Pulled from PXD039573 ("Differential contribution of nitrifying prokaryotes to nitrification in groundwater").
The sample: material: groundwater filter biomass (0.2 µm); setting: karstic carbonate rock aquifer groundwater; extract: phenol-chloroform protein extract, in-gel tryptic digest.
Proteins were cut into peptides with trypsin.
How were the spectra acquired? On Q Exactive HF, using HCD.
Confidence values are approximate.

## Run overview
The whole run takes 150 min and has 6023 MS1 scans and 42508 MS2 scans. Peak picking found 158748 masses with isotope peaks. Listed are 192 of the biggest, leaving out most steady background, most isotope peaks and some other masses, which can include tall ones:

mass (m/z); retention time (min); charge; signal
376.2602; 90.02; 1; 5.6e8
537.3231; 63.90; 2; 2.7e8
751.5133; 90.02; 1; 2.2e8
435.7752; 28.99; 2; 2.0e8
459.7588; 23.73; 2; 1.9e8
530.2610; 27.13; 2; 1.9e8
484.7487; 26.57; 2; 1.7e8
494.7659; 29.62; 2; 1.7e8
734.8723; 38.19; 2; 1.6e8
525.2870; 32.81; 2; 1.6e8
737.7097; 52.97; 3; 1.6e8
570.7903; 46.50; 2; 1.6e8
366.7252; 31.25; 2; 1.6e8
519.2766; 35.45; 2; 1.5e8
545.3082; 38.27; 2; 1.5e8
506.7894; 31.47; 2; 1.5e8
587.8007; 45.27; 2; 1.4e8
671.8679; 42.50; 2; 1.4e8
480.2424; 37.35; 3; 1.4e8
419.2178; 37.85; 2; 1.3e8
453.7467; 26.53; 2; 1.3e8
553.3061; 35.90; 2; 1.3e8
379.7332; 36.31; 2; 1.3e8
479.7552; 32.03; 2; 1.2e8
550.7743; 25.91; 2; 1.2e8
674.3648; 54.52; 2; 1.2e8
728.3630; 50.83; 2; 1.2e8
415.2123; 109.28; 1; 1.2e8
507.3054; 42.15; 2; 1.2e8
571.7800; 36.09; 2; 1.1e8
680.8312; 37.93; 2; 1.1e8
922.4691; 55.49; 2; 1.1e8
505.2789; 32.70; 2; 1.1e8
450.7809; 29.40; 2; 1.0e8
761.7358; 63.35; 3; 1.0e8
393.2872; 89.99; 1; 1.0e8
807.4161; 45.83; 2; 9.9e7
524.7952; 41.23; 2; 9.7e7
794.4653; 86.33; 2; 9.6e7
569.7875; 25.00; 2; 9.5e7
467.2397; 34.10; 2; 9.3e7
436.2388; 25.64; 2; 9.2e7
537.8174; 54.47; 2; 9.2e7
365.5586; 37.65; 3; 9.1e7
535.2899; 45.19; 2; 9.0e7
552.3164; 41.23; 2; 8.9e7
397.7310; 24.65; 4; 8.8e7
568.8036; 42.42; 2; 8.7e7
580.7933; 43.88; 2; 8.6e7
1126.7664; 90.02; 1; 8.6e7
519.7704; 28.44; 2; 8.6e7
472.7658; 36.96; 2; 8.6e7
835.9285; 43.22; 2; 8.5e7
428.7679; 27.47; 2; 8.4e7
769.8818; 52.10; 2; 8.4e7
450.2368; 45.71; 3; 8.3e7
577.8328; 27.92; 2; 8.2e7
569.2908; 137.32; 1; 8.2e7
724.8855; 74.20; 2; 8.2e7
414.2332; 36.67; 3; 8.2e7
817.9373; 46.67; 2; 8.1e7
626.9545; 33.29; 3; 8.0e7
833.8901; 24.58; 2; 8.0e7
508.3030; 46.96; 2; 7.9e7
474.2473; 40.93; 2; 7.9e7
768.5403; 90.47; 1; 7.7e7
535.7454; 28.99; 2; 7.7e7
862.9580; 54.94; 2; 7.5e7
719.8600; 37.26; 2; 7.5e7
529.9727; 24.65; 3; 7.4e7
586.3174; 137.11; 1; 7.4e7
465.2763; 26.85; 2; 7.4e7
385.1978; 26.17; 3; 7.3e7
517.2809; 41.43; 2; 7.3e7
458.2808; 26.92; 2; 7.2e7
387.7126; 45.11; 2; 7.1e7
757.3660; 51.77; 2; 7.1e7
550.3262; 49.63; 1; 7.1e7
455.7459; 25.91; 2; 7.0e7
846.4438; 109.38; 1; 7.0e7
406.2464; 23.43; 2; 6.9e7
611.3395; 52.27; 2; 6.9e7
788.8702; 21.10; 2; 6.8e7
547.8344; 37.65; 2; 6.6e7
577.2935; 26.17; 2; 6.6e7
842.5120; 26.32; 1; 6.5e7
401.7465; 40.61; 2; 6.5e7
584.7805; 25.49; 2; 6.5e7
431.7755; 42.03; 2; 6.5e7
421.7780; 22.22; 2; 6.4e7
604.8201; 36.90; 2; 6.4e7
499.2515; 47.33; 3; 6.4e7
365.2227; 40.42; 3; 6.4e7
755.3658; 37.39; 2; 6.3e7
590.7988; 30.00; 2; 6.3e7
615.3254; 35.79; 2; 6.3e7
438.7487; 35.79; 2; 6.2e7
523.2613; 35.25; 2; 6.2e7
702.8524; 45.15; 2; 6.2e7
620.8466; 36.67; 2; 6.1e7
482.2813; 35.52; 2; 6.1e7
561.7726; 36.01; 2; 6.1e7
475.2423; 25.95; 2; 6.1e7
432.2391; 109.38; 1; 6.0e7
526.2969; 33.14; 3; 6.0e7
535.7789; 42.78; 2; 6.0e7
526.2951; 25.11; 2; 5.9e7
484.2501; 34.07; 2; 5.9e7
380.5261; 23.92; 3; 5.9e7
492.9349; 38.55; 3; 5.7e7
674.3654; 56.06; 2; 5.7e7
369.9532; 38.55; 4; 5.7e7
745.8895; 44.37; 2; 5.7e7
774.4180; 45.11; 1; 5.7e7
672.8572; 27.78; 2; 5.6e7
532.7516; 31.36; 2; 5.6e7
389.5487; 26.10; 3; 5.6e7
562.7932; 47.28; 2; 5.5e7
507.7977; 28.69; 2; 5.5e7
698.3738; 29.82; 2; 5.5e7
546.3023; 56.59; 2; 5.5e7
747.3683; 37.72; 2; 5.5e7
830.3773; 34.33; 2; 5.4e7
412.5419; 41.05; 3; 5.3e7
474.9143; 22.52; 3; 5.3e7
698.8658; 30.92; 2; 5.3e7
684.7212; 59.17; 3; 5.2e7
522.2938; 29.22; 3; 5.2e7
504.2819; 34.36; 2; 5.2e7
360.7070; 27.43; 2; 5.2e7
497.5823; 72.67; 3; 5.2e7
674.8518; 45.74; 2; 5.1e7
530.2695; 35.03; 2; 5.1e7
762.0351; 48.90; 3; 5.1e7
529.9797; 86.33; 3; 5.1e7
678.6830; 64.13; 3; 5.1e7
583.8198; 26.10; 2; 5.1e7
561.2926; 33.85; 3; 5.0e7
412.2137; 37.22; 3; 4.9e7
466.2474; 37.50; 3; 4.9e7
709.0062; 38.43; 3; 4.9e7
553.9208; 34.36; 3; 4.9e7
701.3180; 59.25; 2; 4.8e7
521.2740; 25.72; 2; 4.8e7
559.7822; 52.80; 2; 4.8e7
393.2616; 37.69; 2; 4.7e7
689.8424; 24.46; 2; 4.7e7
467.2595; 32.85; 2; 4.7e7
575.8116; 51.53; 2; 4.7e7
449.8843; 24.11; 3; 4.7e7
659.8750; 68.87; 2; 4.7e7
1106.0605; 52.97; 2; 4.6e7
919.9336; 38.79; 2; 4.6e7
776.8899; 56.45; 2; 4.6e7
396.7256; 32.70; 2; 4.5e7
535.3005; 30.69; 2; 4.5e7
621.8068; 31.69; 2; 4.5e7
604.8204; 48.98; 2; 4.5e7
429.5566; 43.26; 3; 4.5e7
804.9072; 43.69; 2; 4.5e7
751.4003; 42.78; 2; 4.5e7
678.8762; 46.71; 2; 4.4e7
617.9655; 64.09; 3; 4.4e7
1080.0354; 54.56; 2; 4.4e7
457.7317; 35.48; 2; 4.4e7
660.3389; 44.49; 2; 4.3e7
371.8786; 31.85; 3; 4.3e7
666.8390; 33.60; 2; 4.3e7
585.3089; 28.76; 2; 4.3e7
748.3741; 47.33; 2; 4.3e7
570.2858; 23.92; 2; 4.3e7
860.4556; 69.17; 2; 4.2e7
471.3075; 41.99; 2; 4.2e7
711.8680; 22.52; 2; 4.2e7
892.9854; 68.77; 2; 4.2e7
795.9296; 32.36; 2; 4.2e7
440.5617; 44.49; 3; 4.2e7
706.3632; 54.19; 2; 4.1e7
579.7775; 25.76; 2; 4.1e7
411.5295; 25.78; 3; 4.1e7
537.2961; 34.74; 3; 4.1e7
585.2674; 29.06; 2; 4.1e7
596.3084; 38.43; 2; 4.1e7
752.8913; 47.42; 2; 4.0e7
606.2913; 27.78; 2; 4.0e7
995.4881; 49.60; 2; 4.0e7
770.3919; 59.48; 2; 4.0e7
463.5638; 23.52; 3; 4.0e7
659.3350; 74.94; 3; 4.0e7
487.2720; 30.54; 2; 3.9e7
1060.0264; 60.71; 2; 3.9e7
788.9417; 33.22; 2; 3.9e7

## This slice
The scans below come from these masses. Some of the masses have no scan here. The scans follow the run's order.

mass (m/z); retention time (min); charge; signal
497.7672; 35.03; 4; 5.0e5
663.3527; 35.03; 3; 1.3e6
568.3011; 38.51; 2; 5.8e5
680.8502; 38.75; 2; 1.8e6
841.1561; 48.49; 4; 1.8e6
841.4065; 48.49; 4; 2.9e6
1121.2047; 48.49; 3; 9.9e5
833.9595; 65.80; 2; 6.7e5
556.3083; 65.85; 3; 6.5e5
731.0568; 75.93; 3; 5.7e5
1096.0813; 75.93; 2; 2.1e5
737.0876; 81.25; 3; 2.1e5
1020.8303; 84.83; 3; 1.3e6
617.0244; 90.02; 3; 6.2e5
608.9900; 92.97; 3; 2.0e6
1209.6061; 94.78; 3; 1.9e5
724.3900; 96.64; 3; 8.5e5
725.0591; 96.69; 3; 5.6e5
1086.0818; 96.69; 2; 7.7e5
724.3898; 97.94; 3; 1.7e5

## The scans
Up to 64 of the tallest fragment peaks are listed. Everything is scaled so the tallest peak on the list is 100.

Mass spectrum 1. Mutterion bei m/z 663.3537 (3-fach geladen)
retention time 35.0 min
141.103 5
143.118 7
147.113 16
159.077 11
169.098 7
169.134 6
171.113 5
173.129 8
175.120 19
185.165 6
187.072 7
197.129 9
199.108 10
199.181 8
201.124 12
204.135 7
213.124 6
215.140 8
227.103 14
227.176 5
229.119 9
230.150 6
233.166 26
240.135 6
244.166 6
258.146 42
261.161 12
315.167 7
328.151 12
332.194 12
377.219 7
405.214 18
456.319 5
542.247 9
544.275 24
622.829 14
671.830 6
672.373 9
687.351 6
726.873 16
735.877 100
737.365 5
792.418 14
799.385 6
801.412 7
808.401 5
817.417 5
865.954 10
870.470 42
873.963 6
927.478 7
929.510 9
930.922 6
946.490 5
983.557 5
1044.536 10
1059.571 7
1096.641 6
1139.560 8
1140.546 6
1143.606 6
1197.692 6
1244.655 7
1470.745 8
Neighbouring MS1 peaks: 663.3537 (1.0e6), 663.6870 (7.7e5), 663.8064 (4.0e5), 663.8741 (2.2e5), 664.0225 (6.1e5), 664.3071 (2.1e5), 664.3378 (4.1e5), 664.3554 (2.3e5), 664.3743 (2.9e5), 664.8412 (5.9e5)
Peak annotations: 147.113: y1, 204.135: y2, 332.194: y3, 544.275: y5, 672.373: y6, 801.412: y7, 929.510: y8, 1044.536: y9, 1143.606: y10, 1244.655: y11, 622.829: y11 2+, 687.351: y12 2+, 1470.745: y13, 735.877: y13 2+, 792.418: y14 2+, 865.954: y15 2+, 258.146: b3, 405.214: b4, 315.167: y3-NH3, 726.873: y13-H2O 2+, 240.135: b3-H2O, 230.150: a3, 377.219: a4, 143.118: internal GI-CO, 171.113: internal GI, 173.129: internal TV-CO, 199.108: internal PE-CO, 201.124: internal TV, 227.103: internal PE, 233.166: internal IF-CO, 261.161: internal IF, 328.151: internal PET, 542.247: internal PETVD
Call: SGIFIPETVDKEKPDQGK
Probability correct: 0.99

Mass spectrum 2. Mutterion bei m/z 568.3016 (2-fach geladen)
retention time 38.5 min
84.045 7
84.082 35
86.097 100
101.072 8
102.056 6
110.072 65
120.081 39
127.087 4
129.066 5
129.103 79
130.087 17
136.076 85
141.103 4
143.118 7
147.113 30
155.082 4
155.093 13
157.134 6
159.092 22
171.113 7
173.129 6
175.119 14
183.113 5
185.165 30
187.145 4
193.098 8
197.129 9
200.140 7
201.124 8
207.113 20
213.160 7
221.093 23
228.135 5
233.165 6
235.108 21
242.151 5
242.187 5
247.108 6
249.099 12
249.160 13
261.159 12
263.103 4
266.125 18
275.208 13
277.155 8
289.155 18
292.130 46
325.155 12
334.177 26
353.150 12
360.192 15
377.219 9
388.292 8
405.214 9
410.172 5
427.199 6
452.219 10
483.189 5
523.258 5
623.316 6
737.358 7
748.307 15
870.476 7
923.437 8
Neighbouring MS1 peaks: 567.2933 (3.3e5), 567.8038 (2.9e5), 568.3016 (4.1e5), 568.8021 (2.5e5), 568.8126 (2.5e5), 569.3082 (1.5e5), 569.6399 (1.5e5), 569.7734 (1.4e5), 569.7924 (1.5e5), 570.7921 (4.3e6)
Peak annotations: 147.113: y1, 275.208: y2, 388.292: y3, 870.476: y7, 266.125: b2, 748.307: b6, 129.103: y1-H2O, 130.087: y1-NH3, 249.099: b2-NH3, 483.189: internal GYFD, 84.045: imm. Q-NH3, 84.082: imm. K-NH3, 86.097: imm. L/I, 101.072: imm. Q, 110.072: imm. H, 120.081: imm. F, 136.076: imm. Y
Call: HQGYFDLKK
Probability correct: 0.50
Also possible: another sequence or form (prob. 0.50)

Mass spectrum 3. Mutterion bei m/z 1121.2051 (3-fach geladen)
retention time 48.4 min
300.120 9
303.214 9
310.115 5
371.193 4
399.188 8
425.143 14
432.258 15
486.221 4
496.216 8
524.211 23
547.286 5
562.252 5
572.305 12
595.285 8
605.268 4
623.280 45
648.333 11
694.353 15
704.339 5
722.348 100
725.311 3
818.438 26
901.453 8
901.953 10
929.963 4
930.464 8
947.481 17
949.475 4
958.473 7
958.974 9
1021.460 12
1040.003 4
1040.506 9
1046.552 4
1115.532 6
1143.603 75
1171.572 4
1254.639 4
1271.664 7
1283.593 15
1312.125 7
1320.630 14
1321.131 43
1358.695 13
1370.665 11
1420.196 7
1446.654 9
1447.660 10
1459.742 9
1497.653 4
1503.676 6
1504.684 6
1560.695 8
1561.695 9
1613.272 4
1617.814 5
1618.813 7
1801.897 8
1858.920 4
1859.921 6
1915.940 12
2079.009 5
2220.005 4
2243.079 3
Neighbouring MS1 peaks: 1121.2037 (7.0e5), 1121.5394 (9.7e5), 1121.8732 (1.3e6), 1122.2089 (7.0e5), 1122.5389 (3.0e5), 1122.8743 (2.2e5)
Peak annotations: 303.214: y2, 432.258: y3, 547.286: y4, 648.333: y5, 818.438: y7, 947.481: y8, 1046.552: y9, 1143.603: y10, 572.305: y10 2+, 1271.664: y11, 1358.695: y12, 1459.742: y13, 1617.814: y15, 1801.897: y17, 901.453: y17 2+, 1858.920: y18, 929.963: y18 2+, 1915.940: y19, 958.473: y19 2+, 2079.009: y20, 1040.003: y20 2+, 1320.630: y25 2+, 310.115: b3, 425.143: b4, 524.211: b5, 623.280: b6, 722.348: b7, 1021.460: b10, 1283.593: b12, 1446.654: b13, 1503.676: b14, 1560.695: b15, 1254.639: y11-NH3, 949.475: y19-H2O 2+, 1312.125: y25-NH3 2+, 605.268: b6-H2O, 704.339: b7-H2O, 496.216: a5, 595.285: a6, 694.353: a7, 1115.532: p-NH3 3+, 300.120: internal PSD, 399.188: internal VPSD, 562.252: internal PSDVY, 725.311: internal PSDVYY, 901.953: y17 2+ M+1, 930.464: y18 2+ M+1, 958.974: y19 2+ M+1, 1040.506: y20 2+ M+1, 1447.660: b13 M+1, 1504.684: b14 M+1, 1561.695: b15 M+1, 1618.813: y15 M+1, 1859.921: y18 M+1
Call: HGDDVVVPSDVYYGGPSGTTSQPVEGLTDEKR
Probability correct: 0.99

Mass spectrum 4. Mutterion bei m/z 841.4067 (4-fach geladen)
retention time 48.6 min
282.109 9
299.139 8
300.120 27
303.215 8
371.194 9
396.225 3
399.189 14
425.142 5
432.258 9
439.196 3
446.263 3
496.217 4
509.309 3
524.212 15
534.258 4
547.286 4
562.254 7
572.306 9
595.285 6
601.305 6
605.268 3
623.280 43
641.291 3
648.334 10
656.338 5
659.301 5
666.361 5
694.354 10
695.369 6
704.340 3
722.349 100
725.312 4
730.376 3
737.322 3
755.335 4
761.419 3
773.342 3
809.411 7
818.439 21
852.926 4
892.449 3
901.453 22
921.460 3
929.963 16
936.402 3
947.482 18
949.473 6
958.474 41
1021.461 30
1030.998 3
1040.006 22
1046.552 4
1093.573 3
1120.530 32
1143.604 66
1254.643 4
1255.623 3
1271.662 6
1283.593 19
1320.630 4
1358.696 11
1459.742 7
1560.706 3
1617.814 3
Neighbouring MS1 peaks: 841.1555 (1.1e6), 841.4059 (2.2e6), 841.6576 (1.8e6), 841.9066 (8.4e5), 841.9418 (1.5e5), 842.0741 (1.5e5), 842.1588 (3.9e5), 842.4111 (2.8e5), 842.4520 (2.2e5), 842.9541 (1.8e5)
Peak annotations: 303.215: y2, 432.258: y3, 547.286: y4, 648.334: y5, 761.419: y6, 818.439: y7, 947.482: y8, 1046.552: y9, 1143.604: y10, 572.306: y10 2+, 1271.662: y11, 1358.696: y12, 1459.742: y13, 730.376: y13 2+, 1617.814: y15, 809.411: y15 2+, 852.926: y16 2+, 901.453: y17 2+, 601.305: y17 3+, 929.963: y18 2+, 958.474: y19 2+, 1040.006: y20 2+, 1320.630: y25 2+, 425.142: b4, 524.212: b5, 623.280: b6, 722.349: b7, 1021.461: b10, 1120.530: b11, 1283.593: b12, 1560.706: b15, 1254.643: y11-NH3, 892.449: y17-H2O 2+, 949.473: y19-H2O 2+, 1030.998: y20-H2O 2+, 605.268: b6-H2O, 704.340: b7-H2O, 496.217: a5, 595.285: a6, 694.354: a7, 282.109: internal PSD-H2O, 300.120: internal PSD, 399.189: internal VPSD, 562.254: internal PSDVY, 725.312: internal PSDVYY
Call: HGDDVVVPSDVYYGGPSGTTSQPVEGLTDEKR isolated at M+1
Probability correct: 0.99

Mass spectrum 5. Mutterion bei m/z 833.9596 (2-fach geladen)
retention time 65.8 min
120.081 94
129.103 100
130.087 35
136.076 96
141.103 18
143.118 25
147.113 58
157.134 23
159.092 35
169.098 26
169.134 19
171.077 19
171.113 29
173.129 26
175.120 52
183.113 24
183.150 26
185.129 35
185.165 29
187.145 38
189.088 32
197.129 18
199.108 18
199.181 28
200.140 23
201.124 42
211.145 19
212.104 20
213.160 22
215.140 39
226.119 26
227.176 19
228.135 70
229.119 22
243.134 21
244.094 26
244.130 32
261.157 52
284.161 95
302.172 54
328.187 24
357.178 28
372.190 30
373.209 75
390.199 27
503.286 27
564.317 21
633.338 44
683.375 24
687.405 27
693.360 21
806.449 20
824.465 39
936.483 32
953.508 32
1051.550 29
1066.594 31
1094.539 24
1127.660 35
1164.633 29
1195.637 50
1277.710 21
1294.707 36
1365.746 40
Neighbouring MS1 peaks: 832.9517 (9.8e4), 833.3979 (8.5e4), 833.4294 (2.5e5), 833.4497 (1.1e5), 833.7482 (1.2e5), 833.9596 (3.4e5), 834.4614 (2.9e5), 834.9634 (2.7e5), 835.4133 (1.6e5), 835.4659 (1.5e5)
Peak annotations: 147.113: y1, 261.157: y2, 390.199: y3, 503.286: y4, 687.405: y6, 824.465: y7, 953.508: y8, 1066.594: y9, 1195.637: y10, 1294.707: y11, 1365.746: y12, 683.375: y12 2+, 189.088: b2, 302.172: b3, 373.209: b4, 1051.550: b10, 1164.633: b11, 1277.710: b12, 129.103: y1-H2O, 130.087: y1-NH3, 244.130: y2-NH3, 372.190: y3-H2O, 806.449: y7-H2O, 936.483: y8-NH3, 171.077: b2-H2O, 284.161: b3-H2O, 143.118: internal AV-CO, 157.134: internal IA-CO, 171.113: internal AV, 185.129: internal IA, 187.145: internal TI-CO, 197.129: internal TI-H2O, 199.181: internal LL-CO, 201.124: internal VE-CO, 215.140: internal TI, 227.176: internal LL, 229.119: internal VE, 243.134: internal EI, 244.094: internal EN, 357.178: internal LEN
Call: STIAVEIEHALLENK
Probability correct: 0.99

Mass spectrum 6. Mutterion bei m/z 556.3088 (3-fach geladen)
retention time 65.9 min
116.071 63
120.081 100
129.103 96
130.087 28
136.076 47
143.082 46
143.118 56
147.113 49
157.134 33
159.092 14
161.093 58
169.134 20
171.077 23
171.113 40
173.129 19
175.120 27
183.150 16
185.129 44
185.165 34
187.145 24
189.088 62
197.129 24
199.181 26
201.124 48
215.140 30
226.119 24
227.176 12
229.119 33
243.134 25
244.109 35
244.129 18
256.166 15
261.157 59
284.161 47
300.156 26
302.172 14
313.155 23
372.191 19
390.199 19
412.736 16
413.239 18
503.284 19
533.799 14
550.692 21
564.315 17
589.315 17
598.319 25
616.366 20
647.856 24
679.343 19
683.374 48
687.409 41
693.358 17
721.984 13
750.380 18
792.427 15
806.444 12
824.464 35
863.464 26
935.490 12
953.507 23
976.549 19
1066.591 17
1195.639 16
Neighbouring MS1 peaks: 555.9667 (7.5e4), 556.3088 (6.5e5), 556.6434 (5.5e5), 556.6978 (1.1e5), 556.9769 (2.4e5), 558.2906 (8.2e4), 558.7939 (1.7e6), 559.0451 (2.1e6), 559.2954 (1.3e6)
The same neutral mass as scan 5, in a different charge state and at about the same time. Recurring here: scan 5's y3, y4, y6, y7, y8, y9, y10 and y12 2+.
Peak annotations: 147.113: y1, 261.157: y2, 390.199: y3, 503.284: y4, 616.366: y5, 687.409: y6, 824.464: y7, 412.736: y7 2+, 953.507: y8, 1066.591: y9, 533.799: y9 2+, 1195.639: y10, 598.319: y10 2+, 647.856: y11 2+, 683.374: y12 2+, 189.088: b2, 302.172: b3, 129.103: y1-H2O, 130.087: y1-NH3, 244.129: y2-NH3, 372.191: y3-H2O, 935.490: y8-H2O, 589.315: y10-H2O 2+, 171.077: b2-H2O, 284.161: b3-H2O, 161.093: a2, 300.156: internal AVE, 413.239: internal IAVE
Call: STIAVEIEHALLENK
Probability correct: 0.99

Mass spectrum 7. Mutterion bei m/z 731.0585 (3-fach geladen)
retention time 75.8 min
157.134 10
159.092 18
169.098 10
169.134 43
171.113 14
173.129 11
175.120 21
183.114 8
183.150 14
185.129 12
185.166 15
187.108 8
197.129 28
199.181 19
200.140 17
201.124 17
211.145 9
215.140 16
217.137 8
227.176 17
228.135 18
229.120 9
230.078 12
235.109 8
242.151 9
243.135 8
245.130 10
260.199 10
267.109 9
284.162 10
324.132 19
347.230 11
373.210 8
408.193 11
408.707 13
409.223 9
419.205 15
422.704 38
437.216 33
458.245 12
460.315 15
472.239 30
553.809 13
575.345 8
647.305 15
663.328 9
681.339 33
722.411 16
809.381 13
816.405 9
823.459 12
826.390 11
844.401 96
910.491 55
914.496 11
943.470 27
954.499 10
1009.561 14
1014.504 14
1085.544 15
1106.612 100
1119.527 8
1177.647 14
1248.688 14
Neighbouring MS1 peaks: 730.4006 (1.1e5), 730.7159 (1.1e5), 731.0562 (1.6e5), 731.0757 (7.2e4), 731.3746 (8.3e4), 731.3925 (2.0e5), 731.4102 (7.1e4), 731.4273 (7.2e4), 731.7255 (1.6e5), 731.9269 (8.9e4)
Peak annotations: 260.199: y2, 347.230: y3, 460.315: y4, 575.345: y5, 722.411: y6, 823.459: y7, 910.491: y8, 1009.561: y9, 1106.612: y10, 553.809: y10 2+, 1177.647: y11, 1248.688: y12, 267.109: b2, 324.132: b3, 437.216: b4, 681.339: b6, 844.401: b7, 422.704: b7 2+, 943.470: b8, 472.239: b8 2+, 1014.504: b9, 1085.544: b10, 419.205: b4-H2O, 663.328: b6-H2O, 826.390: b7-H2O, 409.223: a4, 816.405: a7, 169.098: internal AP, 169.134: internal PV-CO, 171.113: internal GI, 173.129: internal LS-CO, 183.114: internal LS-H2O, 183.150: internal IP-CO, 187.108: internal VS, 197.129: internal PV, 201.124: internal LS, 211.145: internal IP, 229.120: internal DL, 242.151: internal VAA, 245.130: internal PF, 284.162: internal PVS, 408.193: internal PFY, 647.305: internal PVSTFD
Call: EHGIPFYVAAPVSTFDLSIK
Probability correct: 0.99

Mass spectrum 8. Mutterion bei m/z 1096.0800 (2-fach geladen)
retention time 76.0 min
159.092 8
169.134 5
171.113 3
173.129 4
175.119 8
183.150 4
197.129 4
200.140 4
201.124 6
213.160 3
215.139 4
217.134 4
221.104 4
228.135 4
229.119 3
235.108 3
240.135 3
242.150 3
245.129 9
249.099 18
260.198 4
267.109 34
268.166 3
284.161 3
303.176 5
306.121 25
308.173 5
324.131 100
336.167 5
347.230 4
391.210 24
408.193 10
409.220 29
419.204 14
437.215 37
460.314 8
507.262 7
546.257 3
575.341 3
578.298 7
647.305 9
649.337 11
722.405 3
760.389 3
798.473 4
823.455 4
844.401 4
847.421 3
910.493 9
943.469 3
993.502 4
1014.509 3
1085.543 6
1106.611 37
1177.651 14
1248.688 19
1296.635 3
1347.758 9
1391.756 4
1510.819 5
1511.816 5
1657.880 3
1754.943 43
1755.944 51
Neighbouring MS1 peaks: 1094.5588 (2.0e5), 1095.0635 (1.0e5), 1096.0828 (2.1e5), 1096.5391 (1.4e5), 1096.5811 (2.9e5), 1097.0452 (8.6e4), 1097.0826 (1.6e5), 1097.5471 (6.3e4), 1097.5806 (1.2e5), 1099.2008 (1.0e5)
Same neutral mass as scan 7, in a different charge state and at about the same time. The peaks in common include scan 7's y4, y5, y6, y7, y8, y10, y11 and y12.
Peak annotations: 260.198: y2, 347.230: y3, 460.314: y4, 575.341: y5, 722.405: y6, 823.455: y7, 910.493: y8, 1106.611: y10, 1177.651: y11, 1248.688: y12, 1347.758: y13, 1510.819: y14, 1657.880: y15, 1754.943: y16, 267.109: b2, 324.131: b3, 437.215: b4, 844.401: b7, 943.469: b8, 1014.509: b9, 1085.543: b10, 249.099: b2-H2O, 306.121: b3-H2O, 419.204: b4-H2O, 409.220: a4, 169.134: internal PV-CO, 171.113: internal GI, 173.129: internal LS-CO, 197.129: internal PV, 201.124: internal LS, 217.134: internal PF-CO, 229.119: internal DL, 240.135: internal AAP, 242.150: internal VAA, 245.129: internal PF, 268.166: internal GIP, 284.161: internal PVS, 308.173: internal HGI, 408.193: internal PFY, 507.262: internal PFYV, 578.298: internal PFYVA, 647.305: internal PVSTFD, 649.337: internal PFYVAA, 1511.816: y14 M+1, 1755.944: y16 M+1
Call: EHGIPFYVAAPVSTFDLSIK
Probability correct: 0.99

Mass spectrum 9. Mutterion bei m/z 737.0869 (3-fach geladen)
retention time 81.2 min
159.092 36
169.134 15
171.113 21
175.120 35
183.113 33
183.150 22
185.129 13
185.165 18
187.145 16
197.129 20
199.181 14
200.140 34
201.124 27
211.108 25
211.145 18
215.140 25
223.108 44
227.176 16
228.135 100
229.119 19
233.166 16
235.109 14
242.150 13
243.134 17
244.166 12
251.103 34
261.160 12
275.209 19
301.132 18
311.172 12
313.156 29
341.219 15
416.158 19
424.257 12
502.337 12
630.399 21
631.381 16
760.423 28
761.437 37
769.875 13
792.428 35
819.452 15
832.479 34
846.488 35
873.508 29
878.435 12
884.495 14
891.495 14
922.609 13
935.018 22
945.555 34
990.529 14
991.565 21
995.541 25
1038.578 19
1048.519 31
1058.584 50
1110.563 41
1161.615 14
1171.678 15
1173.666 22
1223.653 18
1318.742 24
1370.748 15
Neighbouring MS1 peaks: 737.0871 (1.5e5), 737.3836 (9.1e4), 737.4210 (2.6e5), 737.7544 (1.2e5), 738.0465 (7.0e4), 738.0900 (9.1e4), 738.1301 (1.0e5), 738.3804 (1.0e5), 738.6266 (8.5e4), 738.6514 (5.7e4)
Peak annotations: 275.209: y2, 502.337: y4, 631.381: y5, 760.423: y6, 873.508: y7, 1058.584: y9, 1171.678: y10, 1318.742: y11, 792.428: y13 2+, 884.495: y15 2+, 935.018: y16 2+, 991.565: y17 2+, 228.135: b2, 341.219: b3, 1038.578: b9, 211.108: b2-NH3, 424.257: b4-H2O, 200.140: a2
Call: LNLTIAHQFIGQLEENIKK
Probability correct: 0.99

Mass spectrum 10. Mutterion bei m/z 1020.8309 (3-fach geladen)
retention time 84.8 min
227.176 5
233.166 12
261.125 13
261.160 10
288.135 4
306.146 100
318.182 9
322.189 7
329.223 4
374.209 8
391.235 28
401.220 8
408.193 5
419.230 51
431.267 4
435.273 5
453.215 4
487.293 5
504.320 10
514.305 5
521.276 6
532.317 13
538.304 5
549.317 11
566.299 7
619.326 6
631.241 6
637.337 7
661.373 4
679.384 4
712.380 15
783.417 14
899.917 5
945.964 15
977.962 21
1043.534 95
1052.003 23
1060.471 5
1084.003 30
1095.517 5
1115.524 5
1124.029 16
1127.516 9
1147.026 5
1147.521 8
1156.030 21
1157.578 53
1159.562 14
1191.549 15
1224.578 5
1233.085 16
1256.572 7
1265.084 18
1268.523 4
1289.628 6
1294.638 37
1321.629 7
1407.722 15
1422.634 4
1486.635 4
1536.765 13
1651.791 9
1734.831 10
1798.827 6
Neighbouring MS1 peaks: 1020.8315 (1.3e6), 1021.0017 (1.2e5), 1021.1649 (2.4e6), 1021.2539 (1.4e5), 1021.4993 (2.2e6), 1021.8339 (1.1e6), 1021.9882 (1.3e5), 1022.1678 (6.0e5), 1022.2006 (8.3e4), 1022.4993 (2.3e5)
Peak annotations: 322.189: y2, 435.273: y3, 549.317: y4, 712.380: y5, 783.417: y6, 1043.534: y8, 1157.578: y9, 1294.638: y10, 1407.722: y11, 1536.765: y12, 1651.791: y13, 1798.827: y14, 899.917: y14 2+, 977.962: y16 2+, 1084.003: y18 2+, 1127.516: y19 2+, 1156.030: y20 2+, 1191.549: y21 2+, 1265.084: y22 2+, 1321.629: y23 2+, 306.146: b3, 419.230: b4, 532.317: b5, 679.384: b6, 1256.572: b23 2+, 1734.831: y14-CH4SO, 945.964: y16-CH4SO 2+, 1052.003: y18-CH4SO 2+, 1095.517: y19-CH4SO 2+, 1124.029: y20-CH4SO 2+, 1147.026: y20-H2O 2+, 1147.521: y20-NH3 2+, 1233.085: y22-CH4SO 2+, 1289.628: y23-CH4SO 2+, 288.135: b3-H2O, 401.220: b4-H2O, 514.305: b5-H2O, 661.373: b6-H2O, 391.235: a4, 504.320: a5, 227.176: internal II, 233.166: internal FI-CO, 261.125: internal PY, 261.160: internal FI, 318.182: internal GFI, 431.267: internal GFII, 631.241: internal PDGVM[Oxidation]D
Call: TGFIIFAGSPDGVM[Oxidation]DELHNPYAYNLFR
Probability correct: 0.75
Also possible: another sequence or form (prob. 0.25)

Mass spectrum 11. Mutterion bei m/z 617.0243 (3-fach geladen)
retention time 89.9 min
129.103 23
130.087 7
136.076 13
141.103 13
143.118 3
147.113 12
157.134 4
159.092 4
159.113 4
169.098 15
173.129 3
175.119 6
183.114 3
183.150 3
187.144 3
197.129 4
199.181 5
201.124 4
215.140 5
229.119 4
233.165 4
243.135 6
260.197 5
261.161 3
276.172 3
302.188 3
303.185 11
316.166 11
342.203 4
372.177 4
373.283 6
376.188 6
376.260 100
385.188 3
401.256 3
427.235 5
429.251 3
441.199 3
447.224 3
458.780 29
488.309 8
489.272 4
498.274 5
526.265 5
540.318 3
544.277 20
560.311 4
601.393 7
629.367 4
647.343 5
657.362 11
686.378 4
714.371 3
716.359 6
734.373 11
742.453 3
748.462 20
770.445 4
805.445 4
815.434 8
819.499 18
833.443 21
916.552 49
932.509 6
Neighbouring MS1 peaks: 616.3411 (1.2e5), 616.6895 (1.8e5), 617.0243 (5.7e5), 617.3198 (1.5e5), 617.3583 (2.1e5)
Peak annotations: 147.113: y1, 260.197: y2, 373.283: y3, 187.144: y3 2+, 488.309: y4, 601.393: y5, 748.462: y6, 819.499: y7, 916.552: y8, 458.780: y8 2+, 276.172: b2, 647.343: b5, 734.373: b6, 833.443: b7, 932.509: b8, 129.103: y1-H2O, 130.087: y1-NH3, 716.359: b6-H2O, 815.434: b7-H2O, 805.445: a7, 141.103: internal PA-CO, 169.098: internal PA, 197.129: internal VP, 201.124: internal ID-CO, 215.140: internal LE-CO, 229.119: internal ID, 233.165: internal FI-CO, 243.135: internal LE, 261.161: internal FI, 316.166: internal PAF, 342.203: internal IDL, 372.177: internal LEE, 376.188: internal FID, 429.251: internal PAFI, 447.224: internal AFID, 489.272: internal FIDL, 544.277: internal PAFID, 657.362: internal PAFIDL
Call: FKLEESVVPAFIDLLK isolated at M+1
Probability correct: 0.99

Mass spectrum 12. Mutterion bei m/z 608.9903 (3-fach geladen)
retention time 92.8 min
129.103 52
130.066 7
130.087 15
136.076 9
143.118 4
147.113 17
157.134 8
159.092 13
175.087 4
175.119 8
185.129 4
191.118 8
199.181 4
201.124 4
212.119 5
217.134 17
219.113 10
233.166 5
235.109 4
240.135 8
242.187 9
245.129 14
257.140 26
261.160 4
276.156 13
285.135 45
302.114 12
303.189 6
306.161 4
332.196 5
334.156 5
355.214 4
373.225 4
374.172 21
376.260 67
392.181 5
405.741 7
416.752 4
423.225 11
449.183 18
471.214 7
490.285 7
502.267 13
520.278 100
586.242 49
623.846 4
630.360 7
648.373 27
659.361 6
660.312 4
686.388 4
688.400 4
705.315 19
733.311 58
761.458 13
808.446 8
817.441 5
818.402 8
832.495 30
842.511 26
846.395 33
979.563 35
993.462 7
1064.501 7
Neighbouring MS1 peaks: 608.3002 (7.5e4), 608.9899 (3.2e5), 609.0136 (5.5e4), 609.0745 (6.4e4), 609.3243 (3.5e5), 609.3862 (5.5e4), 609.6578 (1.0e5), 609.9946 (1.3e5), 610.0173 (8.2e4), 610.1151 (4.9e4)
Peak annotations: 147.113: y1, 276.156: y2, 423.225: y3, 212.119: y3 2+, 520.278: y4, 648.373: y5, 285.135: b2, 471.214: b3, 586.242: b4, 129.103: y1-H2O, 130.087: y1-NH3, 130.066: y2-NH3 2+, 502.267: y4-H2O, 630.360: y5-H2O, 334.156: b5-H2O 2+, 257.140: a2, 373.225: internal FKP, 374.172: internal PFE, 449.183: internal FWD, 159.092: imm. W
Call: HFWDVIMVFKPFEK isolated at M+2
Probability correct: 0.99

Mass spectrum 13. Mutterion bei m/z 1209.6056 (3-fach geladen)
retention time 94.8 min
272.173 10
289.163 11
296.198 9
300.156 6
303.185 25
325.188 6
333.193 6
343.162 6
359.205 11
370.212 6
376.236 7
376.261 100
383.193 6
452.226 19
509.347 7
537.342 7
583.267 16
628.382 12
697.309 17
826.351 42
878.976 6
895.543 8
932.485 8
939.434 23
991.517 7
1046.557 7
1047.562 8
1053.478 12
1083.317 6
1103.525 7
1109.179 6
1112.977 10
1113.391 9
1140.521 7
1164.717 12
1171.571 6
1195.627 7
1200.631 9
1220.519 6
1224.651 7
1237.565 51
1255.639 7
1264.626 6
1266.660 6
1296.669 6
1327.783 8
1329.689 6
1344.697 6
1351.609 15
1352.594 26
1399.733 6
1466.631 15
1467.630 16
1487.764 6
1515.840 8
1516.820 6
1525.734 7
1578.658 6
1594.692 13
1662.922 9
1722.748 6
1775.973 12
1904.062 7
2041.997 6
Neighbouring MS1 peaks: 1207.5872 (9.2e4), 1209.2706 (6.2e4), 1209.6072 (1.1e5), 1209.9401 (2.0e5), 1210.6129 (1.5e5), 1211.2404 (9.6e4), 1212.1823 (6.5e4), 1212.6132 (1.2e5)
Peak annotations: 289.163: y2, 452.226: y3, 583.267: y4, 697.309: y5, 826.351: y6, 939.434: y7, 1053.478: y8, 1140.521: y9, 1237.565: y10, 1351.609: y11, 1466.631: y12, 1594.692: y13, 1722.748: y14, 333.193: b3, 628.382: b6, 895.543: b9, 1164.717: b12, 1327.783: b13, 1515.840: b15, 1662.922: b16, 1904.062: b18, 296.198: internal PVV, 370.212: internal LQQ, 1467.630: y12 M+1
Call: GKFPVVGPILGVYGMFLQQQDNPSNIENMYNR isolated at M+1
Probability correct: 0.60
Also possible: GKFPVVGPILGVYGMFLQ[Deamidated]QQDNPSNIENMYNR (prob. 0.15); GKFPVVGPILGVYGMFLQQ[Deamidated]QDNPSNIENMYNR (prob. 0.10); another sequence or form (prob. 0.15)

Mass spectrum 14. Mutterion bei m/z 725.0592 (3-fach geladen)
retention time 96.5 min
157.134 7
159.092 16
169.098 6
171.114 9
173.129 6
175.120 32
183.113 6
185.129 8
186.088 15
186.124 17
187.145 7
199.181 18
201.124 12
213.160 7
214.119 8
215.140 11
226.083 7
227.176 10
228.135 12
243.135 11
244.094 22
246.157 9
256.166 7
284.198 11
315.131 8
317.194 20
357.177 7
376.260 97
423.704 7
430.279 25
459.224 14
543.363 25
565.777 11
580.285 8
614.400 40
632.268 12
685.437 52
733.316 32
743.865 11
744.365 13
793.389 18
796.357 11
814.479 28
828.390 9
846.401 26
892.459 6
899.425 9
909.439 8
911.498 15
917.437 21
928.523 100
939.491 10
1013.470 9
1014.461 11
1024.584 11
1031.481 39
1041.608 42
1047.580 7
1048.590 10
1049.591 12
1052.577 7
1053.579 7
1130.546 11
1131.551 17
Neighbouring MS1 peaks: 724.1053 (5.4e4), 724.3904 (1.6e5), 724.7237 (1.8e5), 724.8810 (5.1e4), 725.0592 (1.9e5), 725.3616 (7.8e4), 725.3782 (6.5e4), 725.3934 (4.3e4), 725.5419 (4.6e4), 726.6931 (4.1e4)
Peak annotations: 175.120: y1, 246.157: y2, 317.194: y3, 430.279: y4, 543.363: y5, 614.400: y6, 685.437: y7, 814.479: y8, 928.523: y9, 1041.608: y10, 733.316: b8, 846.401: b9, 917.437: b10, 1031.481: b11, 1130.546: b12, 911.498: y9-NH3, 1024.584: y10-NH3, 828.390: b9-H2O, 899.425: b10-H2O, 1013.470: b11-H2O, 1014.461: b11-NH3, 171.114: a2, 228.135: a3, 157.134: internal LA-CO, 185.129: internal LA, 186.088: internal AN, 186.124: internal NV-CO, 199.181: internal LL-CO, 213.160: internal VI, 214.119: internal NV, 226.083: internal NE-H2O, 227.176: internal LL, 244.094: internal NE, 256.166: internal AAL, 315.131: internal NEA, 357.177: internal INE, 1131.551: b12 M+1
Call: TPGFSGADLANVINEAALLAAR isolated at M+2
Probability correct: 0.99

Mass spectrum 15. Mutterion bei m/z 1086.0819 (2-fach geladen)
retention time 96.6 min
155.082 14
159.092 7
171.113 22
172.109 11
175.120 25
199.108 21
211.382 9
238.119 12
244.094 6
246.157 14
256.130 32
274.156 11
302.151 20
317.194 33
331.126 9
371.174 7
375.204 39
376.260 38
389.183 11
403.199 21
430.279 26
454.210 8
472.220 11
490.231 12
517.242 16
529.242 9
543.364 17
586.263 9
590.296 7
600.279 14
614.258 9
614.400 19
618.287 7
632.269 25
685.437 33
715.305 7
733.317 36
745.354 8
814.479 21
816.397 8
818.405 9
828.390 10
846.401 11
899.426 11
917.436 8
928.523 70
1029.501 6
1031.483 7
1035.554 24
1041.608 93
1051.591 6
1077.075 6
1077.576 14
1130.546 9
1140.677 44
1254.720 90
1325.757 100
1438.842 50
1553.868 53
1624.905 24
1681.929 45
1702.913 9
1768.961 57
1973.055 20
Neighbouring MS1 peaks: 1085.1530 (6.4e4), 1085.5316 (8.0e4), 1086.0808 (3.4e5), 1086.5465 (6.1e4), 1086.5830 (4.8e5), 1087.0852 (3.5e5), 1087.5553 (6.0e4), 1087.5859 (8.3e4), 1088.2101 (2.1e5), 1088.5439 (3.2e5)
Peak annotations: 175.120: y1, 246.157: y2, 317.194: y3, 430.279: y4, 543.364: y5, 614.400: y6, 685.437: y7, 814.479: y8, 928.523: y9, 1041.608: y10, 1140.677: y11, 1254.720: y12, 1325.757: y13, 1438.842: y14, 1553.868: y15, 1624.905: y16, 1681.929: y17, 1768.961: y18, 1973.055: y20, 1035.554: y21 2+, 199.108: b2, 256.130: b3, 403.199: b4, 490.231: b5, 618.287: b7, 733.317: b8, 846.401: b9, 917.436: b10, 1031.483: b11, 1130.546: b12, 238.119: b3-H2O, 472.220: b5-H2O, 529.242: b6-H2O, 600.279: b7-H2O, 715.305: b8-H2O, 828.390: b9-H2O, 899.426: b10-H2O, 171.113: a2, 375.204: a4, 590.296: a7, 818.405: a9, 1077.075: p-H2O 2+, 155.082: internal PG, 244.094: internal NE, 302.151: internal PGF, 331.126: internal SGAD, 389.183: internal PGFS, 517.242: internal PGFSGA, 1077.576: p-H2O 2+ M+1
Call: TPGFSGADLANVINEAALLAAR
Probability correct: 0.99

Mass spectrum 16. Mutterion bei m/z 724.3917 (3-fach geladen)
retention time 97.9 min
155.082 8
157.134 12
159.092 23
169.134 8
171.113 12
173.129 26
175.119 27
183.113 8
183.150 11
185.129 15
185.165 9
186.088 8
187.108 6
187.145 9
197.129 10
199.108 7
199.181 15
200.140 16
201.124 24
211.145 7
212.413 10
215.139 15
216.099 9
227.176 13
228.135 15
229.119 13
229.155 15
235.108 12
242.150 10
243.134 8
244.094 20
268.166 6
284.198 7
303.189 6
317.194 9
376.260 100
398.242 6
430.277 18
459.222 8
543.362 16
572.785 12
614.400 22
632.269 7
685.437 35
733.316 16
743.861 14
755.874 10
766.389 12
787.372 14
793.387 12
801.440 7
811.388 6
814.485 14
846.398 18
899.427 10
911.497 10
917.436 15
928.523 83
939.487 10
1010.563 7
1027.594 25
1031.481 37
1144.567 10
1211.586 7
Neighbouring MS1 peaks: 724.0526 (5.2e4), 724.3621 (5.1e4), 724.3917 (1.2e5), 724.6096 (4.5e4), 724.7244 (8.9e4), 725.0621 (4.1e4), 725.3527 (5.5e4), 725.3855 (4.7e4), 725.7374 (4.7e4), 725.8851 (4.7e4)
Peak annotations: 175.119: y1, 317.194: y3, 430.277: y4, 543.362: y5, 614.400: y6, 685.437: y7, 814.485: y8, 928.523: y9, 1027.594: y10, 199.108: b2, 733.316: b8, 846.398: b9, 917.436: b10, 1031.481: b11, 1144.567: b12, 911.497: y9-NH3, 1010.563: y10-NH3, 899.427: b10-H2O, 171.113: a2, 228.135: a3, 155.082: internal PG, 157.134: internal LA-CO, 185.129: internal LA, 186.088: internal AN, 199.181: internal LL-CO, 201.124: internal DL-CO, 216.099: internal SGA, 227.176: internal LL, 229.119: internal DL, 235.108: internal FS, 244.094: internal NE, 398.242: internal ANIV
Call: TPGFSGADLANIVNEAALLAAR
Probability correct: 0.60
Also possible: TPGFSGADLANVINEAALLAAR (prob. 0.15); another sequence or form (prob. 0.25)

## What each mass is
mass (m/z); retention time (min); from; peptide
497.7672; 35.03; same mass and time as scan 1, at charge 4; SGIFIPETVDKEKPDQGK
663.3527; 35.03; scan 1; SGIFIPETVDKEKPDQGK
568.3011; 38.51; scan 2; HQGYFDLKK (only a guess)
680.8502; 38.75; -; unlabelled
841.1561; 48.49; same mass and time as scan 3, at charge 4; HGDDVVVPSDVYYGGPSGTTSQPVEGLTDEKR
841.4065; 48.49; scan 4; HGDDVVVPSDVYYGGPSGTTSQPVEGLTDEKR isolated at M+1
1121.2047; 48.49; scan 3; HGDDVVVPSDVYYGGPSGTTSQPVEGLTDEKR
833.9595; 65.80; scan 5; STIAVEIEHALLENK
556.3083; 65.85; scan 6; STIAVEIEHALLENK
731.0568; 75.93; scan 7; EHGIPFYVAAPVSTFDLSIK
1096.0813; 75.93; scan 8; EHGIPFYVAAPVSTFDLSIK
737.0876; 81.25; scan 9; LNLTIAHQFIGQLEENIKK
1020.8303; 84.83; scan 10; TGFIIFAGSPDGVM[Oxidation]DELHNPYAYNLFR (uncertain)
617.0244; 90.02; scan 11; FKLEESVVPAFIDLLK isolated at M+1
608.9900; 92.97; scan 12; HFWDVIMVFKPFEK isolated at M+2
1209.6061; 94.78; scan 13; GKFPVVGPILGVYGMFLQQQDNPSNIENMYNR isolated at M+1 (modification uncertain)
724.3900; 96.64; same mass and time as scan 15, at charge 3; TPGFSGADLANVINEAALLAAR
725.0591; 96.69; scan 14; TPGFSGADLANVINEAALLAAR isolated at M+2
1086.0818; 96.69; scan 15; TPGFSGADLANVINEAALLAAR
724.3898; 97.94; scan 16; TPGFSGADLANIVNEAALLAAR (uncertain)